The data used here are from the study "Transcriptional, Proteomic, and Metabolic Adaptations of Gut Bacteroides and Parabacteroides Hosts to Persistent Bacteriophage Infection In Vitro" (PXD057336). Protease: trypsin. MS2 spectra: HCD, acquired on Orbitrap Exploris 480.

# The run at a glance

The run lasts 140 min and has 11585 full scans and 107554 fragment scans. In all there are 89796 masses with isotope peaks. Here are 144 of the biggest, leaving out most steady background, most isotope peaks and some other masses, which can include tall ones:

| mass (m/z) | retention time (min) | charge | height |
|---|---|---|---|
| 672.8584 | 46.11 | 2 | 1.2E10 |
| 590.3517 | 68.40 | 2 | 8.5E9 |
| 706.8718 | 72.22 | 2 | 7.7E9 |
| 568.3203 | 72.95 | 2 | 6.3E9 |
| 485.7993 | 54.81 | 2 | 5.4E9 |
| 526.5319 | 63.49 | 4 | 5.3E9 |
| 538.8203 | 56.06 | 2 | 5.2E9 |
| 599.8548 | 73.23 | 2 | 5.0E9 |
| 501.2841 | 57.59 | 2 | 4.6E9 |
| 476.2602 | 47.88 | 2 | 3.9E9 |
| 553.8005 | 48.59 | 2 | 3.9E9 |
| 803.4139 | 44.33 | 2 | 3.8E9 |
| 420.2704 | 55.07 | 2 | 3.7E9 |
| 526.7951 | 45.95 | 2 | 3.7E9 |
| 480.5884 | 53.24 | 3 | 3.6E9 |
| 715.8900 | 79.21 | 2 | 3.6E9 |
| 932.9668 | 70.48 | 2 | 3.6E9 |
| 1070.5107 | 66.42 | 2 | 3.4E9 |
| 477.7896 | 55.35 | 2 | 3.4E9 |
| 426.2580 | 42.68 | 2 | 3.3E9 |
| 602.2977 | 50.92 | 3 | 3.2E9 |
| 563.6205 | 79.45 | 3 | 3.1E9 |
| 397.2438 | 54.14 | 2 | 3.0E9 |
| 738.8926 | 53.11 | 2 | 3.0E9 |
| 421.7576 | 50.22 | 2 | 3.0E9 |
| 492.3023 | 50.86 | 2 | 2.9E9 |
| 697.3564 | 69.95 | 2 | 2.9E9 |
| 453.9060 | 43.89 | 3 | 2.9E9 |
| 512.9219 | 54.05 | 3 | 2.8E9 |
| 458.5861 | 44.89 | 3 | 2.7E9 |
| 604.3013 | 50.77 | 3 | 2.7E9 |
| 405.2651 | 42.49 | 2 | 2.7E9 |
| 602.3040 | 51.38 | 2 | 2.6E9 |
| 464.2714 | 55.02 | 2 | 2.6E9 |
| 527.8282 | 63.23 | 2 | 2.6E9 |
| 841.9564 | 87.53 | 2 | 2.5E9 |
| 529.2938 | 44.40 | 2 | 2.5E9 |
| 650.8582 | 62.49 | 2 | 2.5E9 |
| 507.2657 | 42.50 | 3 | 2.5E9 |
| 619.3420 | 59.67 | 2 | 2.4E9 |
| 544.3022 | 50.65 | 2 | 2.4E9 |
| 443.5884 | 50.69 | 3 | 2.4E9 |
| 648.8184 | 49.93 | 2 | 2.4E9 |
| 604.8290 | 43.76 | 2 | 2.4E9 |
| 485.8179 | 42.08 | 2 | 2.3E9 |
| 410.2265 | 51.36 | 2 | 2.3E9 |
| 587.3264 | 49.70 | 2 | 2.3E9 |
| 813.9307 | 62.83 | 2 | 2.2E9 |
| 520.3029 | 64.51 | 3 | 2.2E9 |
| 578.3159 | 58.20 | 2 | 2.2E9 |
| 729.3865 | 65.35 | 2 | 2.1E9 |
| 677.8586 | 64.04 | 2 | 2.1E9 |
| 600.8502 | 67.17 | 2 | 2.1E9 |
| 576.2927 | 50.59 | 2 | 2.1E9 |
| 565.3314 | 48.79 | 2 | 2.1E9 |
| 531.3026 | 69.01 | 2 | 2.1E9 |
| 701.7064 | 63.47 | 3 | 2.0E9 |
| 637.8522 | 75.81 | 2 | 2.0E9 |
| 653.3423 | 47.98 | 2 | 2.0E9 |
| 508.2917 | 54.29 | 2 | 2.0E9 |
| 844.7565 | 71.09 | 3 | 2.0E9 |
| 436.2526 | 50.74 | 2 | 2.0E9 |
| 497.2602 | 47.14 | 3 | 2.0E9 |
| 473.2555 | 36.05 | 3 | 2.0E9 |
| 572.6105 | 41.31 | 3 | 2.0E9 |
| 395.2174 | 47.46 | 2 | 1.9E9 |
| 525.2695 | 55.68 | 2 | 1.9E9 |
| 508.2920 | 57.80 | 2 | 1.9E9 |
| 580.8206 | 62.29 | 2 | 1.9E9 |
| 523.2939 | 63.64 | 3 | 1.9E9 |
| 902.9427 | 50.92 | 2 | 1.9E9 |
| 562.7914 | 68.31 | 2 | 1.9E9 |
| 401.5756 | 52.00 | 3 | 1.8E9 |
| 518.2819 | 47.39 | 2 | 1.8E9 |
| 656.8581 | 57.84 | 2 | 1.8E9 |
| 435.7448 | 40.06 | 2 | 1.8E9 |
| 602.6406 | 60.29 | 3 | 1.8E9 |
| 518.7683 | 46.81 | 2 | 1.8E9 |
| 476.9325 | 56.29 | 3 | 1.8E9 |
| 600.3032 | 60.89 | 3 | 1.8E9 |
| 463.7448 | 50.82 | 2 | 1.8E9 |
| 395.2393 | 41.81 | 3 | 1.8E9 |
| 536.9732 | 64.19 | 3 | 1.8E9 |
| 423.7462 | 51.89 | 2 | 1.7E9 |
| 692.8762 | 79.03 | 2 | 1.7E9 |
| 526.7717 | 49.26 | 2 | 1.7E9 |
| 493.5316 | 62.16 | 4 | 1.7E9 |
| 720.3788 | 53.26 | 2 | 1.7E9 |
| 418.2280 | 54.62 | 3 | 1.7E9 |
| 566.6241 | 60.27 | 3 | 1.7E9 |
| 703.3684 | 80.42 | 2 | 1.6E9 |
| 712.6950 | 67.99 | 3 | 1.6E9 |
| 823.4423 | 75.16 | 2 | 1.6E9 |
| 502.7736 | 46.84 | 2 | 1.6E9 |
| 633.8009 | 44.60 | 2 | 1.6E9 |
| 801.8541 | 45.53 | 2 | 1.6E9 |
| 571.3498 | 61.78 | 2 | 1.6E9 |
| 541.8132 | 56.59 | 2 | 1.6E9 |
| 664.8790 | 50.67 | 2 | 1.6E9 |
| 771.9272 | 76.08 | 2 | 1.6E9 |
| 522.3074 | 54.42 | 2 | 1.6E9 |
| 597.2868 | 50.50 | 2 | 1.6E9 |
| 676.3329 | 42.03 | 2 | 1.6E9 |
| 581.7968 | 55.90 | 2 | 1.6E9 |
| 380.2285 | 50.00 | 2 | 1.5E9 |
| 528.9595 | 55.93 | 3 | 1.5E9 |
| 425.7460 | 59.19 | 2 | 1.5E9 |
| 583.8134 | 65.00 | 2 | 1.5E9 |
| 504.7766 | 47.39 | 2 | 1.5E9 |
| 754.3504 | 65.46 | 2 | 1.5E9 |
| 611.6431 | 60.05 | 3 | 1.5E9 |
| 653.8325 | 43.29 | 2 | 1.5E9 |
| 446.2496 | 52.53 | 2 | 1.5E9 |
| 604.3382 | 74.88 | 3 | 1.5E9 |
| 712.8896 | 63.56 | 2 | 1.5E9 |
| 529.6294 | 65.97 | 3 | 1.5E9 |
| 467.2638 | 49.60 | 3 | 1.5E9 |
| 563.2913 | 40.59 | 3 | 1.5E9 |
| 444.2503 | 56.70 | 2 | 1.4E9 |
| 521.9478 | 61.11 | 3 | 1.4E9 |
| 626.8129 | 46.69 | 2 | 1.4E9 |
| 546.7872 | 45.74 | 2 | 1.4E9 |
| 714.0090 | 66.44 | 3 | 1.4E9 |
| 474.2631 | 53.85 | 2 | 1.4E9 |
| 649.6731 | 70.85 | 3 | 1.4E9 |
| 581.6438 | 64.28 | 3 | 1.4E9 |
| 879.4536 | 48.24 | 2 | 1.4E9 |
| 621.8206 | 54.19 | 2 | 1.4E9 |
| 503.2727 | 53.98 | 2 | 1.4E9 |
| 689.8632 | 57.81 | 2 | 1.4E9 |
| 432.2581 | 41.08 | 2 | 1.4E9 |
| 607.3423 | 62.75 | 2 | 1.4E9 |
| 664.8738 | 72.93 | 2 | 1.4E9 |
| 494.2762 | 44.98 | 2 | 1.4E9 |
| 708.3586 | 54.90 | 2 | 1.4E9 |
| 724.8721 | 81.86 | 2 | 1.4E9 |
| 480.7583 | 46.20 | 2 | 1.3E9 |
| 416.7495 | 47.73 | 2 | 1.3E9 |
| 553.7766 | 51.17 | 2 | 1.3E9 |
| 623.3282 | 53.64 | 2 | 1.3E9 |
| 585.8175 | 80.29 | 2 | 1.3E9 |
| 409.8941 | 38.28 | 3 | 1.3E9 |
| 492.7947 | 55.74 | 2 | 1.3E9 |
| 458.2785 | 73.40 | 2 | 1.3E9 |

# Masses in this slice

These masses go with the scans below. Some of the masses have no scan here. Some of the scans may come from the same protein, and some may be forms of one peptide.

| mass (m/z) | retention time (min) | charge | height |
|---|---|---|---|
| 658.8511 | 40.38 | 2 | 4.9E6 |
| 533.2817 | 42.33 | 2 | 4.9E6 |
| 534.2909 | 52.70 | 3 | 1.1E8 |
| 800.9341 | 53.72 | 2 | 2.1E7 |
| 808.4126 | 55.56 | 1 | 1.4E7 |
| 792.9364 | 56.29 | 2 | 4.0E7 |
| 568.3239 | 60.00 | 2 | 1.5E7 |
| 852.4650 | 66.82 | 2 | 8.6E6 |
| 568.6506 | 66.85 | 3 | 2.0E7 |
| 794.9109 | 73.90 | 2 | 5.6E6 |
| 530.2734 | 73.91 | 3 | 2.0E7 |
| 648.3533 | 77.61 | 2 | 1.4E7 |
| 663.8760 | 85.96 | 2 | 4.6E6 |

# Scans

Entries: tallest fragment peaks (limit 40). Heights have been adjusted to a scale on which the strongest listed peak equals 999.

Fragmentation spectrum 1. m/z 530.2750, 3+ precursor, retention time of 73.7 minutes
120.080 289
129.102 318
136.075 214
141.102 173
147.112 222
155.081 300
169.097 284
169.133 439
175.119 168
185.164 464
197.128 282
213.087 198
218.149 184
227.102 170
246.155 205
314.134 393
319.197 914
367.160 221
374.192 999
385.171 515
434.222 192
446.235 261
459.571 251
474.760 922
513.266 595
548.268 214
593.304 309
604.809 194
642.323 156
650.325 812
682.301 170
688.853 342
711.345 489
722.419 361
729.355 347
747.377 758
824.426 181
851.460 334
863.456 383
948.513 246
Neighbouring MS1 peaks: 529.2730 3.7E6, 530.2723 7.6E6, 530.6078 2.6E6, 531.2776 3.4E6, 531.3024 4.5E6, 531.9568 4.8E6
Interpreted peaks:
175.119	y1
246.155	y2
446.235	y4
593.304	y5
650.325	y6
747.377	y7
374.192	y7 2+
642.323	b5
729.355	b6
711.345	b6-H2O
824.426	b7-H2O
120.080	immonium F
136.075	immonium Y
First choice: IYHDLSIPGFAEAR
P(correct): 99%
Protein: Sulfotransferase domain protein (BILFYP9_00810, A0A6N2RUZ7, Bacteroides intestinalis)

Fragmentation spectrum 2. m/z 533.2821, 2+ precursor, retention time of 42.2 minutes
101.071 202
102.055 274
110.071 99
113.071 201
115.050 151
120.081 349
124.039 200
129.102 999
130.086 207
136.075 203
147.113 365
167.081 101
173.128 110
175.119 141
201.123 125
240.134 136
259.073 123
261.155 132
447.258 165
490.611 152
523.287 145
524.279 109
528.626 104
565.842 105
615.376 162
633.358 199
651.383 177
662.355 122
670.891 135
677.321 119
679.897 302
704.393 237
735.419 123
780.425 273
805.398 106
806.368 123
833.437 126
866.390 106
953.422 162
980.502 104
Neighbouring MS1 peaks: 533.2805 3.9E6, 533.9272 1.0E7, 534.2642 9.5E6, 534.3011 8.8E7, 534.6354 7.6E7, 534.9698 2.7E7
Interpreted peaks:
147.113	y1
261.155	y3
523.287	y5
651.383	y6
780.425	y7
447.258	y8 2+
129.102	y1-H2O
130.086	y1-NH3
524.279	parent-H2O 2+
102.055	immonium E
136.075	immonium Y
First choice: GDIEKYVGGK
P(correct): 99%
Protein: Sulfotransferase domain protein (BILFYP9_00810, A0A6N2RUZ7, Bacteroides intestinalis)
Another precursor seems to contribute: EM[Oxidation]TNKFEAVTNATK [z=3] - y6 633.358, y7 704.393, y8 833.437, y9 980.502

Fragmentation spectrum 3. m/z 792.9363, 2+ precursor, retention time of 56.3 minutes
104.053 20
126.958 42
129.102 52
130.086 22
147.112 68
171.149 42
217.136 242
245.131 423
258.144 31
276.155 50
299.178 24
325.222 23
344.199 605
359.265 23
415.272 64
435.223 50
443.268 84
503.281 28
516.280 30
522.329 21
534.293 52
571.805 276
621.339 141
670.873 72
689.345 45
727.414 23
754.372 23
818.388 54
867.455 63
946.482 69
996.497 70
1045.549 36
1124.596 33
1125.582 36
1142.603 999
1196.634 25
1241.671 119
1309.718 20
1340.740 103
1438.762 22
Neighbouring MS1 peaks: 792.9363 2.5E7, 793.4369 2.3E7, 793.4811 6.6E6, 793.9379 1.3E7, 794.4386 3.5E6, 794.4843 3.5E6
Interpreted peaks:
147.112	y1
276.155	y2
503.281	y4
689.345	y6
818.388	y7
946.482	y8
1045.549	y9
1142.603	y10
571.805	y10 2+
1241.671	y11
621.339	y11 2+
1340.740	y12
670.873	y12 2+
727.414	y13 2+
245.131	b2
344.199	b3
443.268	b4
1196.634	b11
1309.718	b12
1438.762	b13
129.102	y1-H2O
130.086	y1-NH3
258.144	y2-H2O
1124.596	y10-H2O
1125.582	y10-NH3
217.136	a2
415.272	a4
325.222	internal PVK
104.053	immonium M
First choice: MIVVPVKEGENIEK
P(correct): 99%
Protein: Small ribosomal subunit protein bS21 (rpsU, A0A3E4L322, Bacteroides intestinalis)

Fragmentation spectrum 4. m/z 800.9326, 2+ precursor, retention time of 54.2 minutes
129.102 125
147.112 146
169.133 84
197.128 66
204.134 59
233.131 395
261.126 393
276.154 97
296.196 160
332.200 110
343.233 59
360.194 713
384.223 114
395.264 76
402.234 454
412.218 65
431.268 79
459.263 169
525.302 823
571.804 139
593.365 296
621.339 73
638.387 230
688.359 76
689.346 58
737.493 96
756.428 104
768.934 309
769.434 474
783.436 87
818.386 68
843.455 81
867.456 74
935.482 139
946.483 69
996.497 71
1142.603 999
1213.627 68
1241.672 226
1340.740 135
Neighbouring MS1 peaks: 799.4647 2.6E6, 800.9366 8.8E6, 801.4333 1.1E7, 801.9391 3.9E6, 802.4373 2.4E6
Relative to scan 3, this peptide measures about 15.99 Da heavier. Shared peaks include that scan's y6, y7, y8, y10, y10 2+, y11, y11 2+ and y12. Moved by the same mass: that scan's b2 to 261.126, b3 to 360.194, b4 to 459.263.
Interpreted peaks:
147.112	y1
276.154	y2
689.346	y6
818.386	y7
946.483	y8
1142.603	y10
571.804	y10 2+
1241.672	y11
621.339	y11 2+
1340.740	y12
261.126	b2
360.194	b3
459.263	b4
129.102	y1-H2O
197.128	b2-CH4SO
296.196	b3-CH4SO
395.264	b4-CH4SO
233.131	a2
332.200	a3
431.268	a4
768.934	parent-CH4SO 2+
769.434	parent-CH4SO 2+ isotope
First choice: M[Oxidation]IVVPVKEGENIEK
P(correct): 99%
Protein: Small ribosomal subunit protein bS21 (rpsU, A0A3E4L322, Bacteroides intestinalis)

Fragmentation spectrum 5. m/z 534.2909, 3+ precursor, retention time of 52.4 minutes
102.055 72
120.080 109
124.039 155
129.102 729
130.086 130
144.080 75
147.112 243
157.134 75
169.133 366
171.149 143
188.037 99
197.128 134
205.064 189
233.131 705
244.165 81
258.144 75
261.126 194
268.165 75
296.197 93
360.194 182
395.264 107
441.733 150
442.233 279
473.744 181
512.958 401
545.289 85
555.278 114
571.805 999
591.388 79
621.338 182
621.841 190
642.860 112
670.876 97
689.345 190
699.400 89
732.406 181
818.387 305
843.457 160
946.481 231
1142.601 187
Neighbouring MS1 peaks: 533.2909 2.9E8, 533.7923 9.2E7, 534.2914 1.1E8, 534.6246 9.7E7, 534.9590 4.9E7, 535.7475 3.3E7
The same neutral mass as scan 4, in a different charge state, but 2 min earlier. Shared peaks include that scan's b3, y1, y6, y7, y8, y10, y10 2+ and y11 2+.
Interpreted peaks:
147.112	y1
689.345	y6
818.387	y7
946.481	y8
473.744	y8 2+
1142.601	y10
571.805	y10 2+
621.338	y11 2+
670.876	y12 2+
261.126	b2
360.194	b3
129.102	y1-H2O
130.086	y1-NH3
258.144	y2-H2O
197.128	b2-CH4SO
296.197	b3-CH4SO
395.264	b4-CH4SO
591.388	b6-CH4SO
233.131	a2
512.958	parent-CH4SO 3+
102.055	immonium E
621.841	y11 2+ isotope
First choice: M[Oxidation]IVVPVKEGENIEK
P(correct): 99%
Protein: Small ribosomal subunit protein bS21 (rpsU, A0A3E4L322, Bacteroides intestinalis)

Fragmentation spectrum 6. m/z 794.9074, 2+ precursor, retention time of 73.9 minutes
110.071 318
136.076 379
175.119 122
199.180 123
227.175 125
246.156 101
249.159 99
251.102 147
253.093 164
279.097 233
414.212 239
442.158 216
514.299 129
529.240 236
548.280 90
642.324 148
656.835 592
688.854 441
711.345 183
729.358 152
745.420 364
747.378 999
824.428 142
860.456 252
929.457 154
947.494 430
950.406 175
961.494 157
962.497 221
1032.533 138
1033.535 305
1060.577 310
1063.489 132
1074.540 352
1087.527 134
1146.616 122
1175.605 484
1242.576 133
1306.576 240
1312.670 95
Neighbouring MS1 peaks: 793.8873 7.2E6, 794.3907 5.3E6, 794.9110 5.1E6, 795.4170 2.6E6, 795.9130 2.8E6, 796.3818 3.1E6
The same neutral mass as scan 1, at another charge and at about the same time. Shared peaks include scan 1's b5, b6, y1, y2 and y7.
Interpreted peaks:
175.119	y1
246.156	y2
747.378	y7
860.456	y8
947.494	y9
1060.577	y10
1175.605	y11
1312.670	y12
656.835	y12 2+
414.212	b3
529.240	b4
642.324	b5
729.358	b6
711.345	b6-H2O
824.428	b7-H2O
249.159	a2
253.093	internal HD
110.071	immonium H
136.076	immonium Y
First choice: IYHDLSIPGFAEAR
P(correct): 99%
Protein: Sulfotransferase domain protein (BILFYP9_00810, A0A6N2RUZ7, Bacteroides intestinalis)
Another precursor seems to contribute: DYYLATDPSTTAIR [z=2] - b2 279.097, b3 442.158, y7 745.420, y9 961.494, y10 1032.533

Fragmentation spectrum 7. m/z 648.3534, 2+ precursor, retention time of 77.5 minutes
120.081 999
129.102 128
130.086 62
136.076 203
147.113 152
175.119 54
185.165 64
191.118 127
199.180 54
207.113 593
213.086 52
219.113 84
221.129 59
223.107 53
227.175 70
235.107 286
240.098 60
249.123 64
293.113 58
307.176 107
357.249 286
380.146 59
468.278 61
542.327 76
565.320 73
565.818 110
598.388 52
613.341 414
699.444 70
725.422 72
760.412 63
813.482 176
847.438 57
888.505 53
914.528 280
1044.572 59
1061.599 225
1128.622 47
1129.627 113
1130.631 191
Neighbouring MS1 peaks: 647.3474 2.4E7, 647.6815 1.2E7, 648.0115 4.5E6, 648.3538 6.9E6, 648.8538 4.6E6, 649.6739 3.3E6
Interpreted peaks:
147.113	y1
357.249	y3
598.388	y5
699.444	y6
813.482	y7
914.528	y8
1061.599	y9
235.107	b2
129.102	y1-H2O
130.086	y1-NH3
468.278	y4-NH3
1044.572	y9-NH3
207.113	a2
221.129	internal FT-CO
249.123	internal FT
120.081	immonium F
First choice: SFFTNTIQPLK
P(correct): 99%
Protein: Sulfotransferase domain protein (BILFYP9_00810, A0A6N2RUZ7, Bacteroides intestinalis)

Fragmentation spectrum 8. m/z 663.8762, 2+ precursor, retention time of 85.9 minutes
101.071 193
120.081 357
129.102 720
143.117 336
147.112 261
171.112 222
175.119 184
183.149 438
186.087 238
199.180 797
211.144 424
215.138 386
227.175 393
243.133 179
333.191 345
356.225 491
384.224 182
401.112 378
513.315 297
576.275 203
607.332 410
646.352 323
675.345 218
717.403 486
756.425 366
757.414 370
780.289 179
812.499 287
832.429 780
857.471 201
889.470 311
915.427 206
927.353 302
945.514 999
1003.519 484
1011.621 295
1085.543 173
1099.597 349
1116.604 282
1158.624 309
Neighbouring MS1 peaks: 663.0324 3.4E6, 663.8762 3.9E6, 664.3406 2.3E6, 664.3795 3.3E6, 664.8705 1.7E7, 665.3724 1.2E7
Interpreted peaks:
147.112	y1
333.191	y2
576.275	y5
675.345	y6
889.470	y8
1003.519	y9
1116.604	y10
607.332	y11 2+
211.144	b2
129.102	y1-H2O
183.149	a2
First choice: LPINTLVGADWK
P(correct): 99%
Protein: Sulfotransferase domain protein (BILFYP9_00810, A0A6N2RUZ7, Bacteroides intestinalis)
Another precursor seems to contribute: GIGGVIDGFPAGIR [z=2] - b2 171.112, y1 175.119, b5 384.224, y5 513.315, y7 717.403, y8 832.429, y9 945.514, y12 1158.624

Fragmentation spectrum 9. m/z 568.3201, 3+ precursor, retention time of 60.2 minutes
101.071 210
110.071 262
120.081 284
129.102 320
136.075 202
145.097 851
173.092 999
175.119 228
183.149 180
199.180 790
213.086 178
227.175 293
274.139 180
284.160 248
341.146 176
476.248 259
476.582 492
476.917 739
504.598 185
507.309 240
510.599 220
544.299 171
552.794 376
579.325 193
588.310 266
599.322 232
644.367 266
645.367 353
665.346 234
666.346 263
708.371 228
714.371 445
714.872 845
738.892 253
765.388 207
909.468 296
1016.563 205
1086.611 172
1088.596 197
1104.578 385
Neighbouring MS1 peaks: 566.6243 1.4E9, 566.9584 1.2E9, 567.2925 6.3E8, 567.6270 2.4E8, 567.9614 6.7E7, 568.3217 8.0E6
Interpreted peaks:
1104.578	y9
552.794	y9 2+
588.310	y10 2+
738.892	y13 2+
227.175	b2
129.102	y1-H2O
199.180	a2
101.071	immonium Q
136.075	immonium Y
First choice: LLSTLAPLQNGRYEK
P(correct): 60%
Protein: Sulfotransferase domain protein (BILFYP9_00810, A0A6N2RUZ7, Bacteroides intestinalis), if the peptide is right

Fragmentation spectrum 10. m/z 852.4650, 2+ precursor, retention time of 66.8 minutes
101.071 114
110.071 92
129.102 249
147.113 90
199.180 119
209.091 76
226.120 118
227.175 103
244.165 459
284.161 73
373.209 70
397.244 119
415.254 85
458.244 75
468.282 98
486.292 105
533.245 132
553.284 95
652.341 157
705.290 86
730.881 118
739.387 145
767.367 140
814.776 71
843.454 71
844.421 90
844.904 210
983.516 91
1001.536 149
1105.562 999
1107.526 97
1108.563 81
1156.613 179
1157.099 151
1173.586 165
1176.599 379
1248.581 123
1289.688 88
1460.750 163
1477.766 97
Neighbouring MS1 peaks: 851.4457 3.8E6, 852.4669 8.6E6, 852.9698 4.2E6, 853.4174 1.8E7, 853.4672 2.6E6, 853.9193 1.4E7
Interpreted peaks:
147.113	y1
652.341	y5
767.367	y6
1105.562	y9
553.284	y9 2+
1176.599	y10
1289.688	y11
1477.766	y13
739.387	y13 2+
227.175	b2
415.254	b4
129.102	y1-H2O
397.244	b4-H2O
199.180	a2
373.209	internal STLA
101.071	immonium Q
First choice: LLSTLAPLQN[Deamidated]GRYEK
P(correct): 99%
Protein: Sulfotransferase domain protein (BILFYP9_00810, A0A6N2RUZ7, Bacteroides intestinalis)

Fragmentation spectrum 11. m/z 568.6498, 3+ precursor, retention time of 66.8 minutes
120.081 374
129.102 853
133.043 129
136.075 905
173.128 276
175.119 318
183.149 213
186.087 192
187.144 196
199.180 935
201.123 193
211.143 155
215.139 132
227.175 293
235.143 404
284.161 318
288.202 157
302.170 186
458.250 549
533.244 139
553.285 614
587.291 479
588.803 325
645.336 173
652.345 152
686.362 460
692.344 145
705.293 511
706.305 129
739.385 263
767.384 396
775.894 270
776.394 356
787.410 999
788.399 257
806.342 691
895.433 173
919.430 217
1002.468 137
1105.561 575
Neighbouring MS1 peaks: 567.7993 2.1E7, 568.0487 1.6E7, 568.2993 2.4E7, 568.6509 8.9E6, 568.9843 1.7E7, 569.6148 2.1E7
The same neutral mass as scan 10, at another charge and at about the same time. Shared peaks include that scan's b2, y5, y9, y9 2+ and y13 2+.
Interpreted peaks:
652.345	y5
895.433	y7
1105.561	y9
553.285	y9 2+
588.803	y10 2+
739.385	y13 2+
227.175	b2
129.102	y1-H2O
787.410	y14-NH3 2+
199.180	a2
284.161	internal LST-H2O
302.170	internal LST
136.075	immonium Y
First choice: LLSTLAPLQN[Deamidated]GRYEK
P(correct): 85%
Protein: Sulfotransferase domain protein (BILFYP9_00810, A0A6N2RUZ7, Bacteroides intestinalis)

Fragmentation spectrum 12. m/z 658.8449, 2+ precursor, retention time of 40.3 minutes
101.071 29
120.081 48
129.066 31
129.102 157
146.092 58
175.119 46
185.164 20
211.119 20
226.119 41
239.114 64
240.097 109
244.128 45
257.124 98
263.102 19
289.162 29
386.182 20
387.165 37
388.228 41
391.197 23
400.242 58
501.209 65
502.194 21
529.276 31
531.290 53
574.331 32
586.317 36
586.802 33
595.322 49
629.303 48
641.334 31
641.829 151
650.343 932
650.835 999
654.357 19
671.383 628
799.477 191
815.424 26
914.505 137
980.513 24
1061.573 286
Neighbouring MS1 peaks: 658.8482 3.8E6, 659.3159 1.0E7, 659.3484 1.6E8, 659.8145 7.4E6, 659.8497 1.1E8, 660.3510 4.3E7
Interpreted peaks: -
First choice: not identified
Some peaks fit a peptide that may have been co-isolated: QQFDKPSVVNR [z=2] - y1 175.119, b2 257.124, y2 289.162, y3 388.228, y5 574.331, y6 671.383, y7 799.477, y8 914.505, y9 1061.573

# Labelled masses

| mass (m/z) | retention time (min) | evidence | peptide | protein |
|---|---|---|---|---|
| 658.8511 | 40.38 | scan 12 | unknown | - |
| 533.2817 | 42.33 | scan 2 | GDIEKYVGGK | Sulfotransferase domain protein (A0A6N2RUZ7) |
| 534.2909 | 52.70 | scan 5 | M[Oxidation]IVVPVKEGENIEK | rpsU |
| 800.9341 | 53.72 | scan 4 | M[Oxidation]IVVPVKEGENIEK | rpsU |
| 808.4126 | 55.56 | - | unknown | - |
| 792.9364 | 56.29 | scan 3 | MIVVPVKEGENIEK | rpsU |
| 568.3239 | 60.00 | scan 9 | LLSTLAPLQNGRYEK (uncertain) | Sulfotransferase domain protein (A0A6N2RUZ7), if the peptide is right |
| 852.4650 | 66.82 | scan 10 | LLSTLAPLQN[Deamidated]GRYEK | Sulfotransferase domain protein (A0A6N2RUZ7) |
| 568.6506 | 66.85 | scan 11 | LLSTLAPLQN[Deamidated]GRYEK | Sulfotransferase domain protein (A0A6N2RUZ7) |
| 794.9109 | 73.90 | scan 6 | IYHDLSIPGFAEAR | Sulfotransferase domain protein (A0A6N2RUZ7) |
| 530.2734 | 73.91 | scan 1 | IYHDLSIPGFAEAR | Sulfotransferase domain protein (A0A6N2RUZ7) |
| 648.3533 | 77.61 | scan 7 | SFFTNTIQPLK | Sulfotransferase domain protein (A0A6N2RUZ7) |
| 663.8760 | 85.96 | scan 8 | LPINTLVGADWK | Sulfotransferase domain protein (A0A6N2RUZ7) |

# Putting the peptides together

- Scans 1, 2, 6, 7, 8, 10 and 11: 5 peptides of Sulfotransferase domain protein (BILFYP9_00810, A0A6N2RUZ7, Bacteroides intestinalis). These scans cover residues 9-20, 48-62, 247-257 and 312-335 of its 368 residues. Scan 9 may belong here too.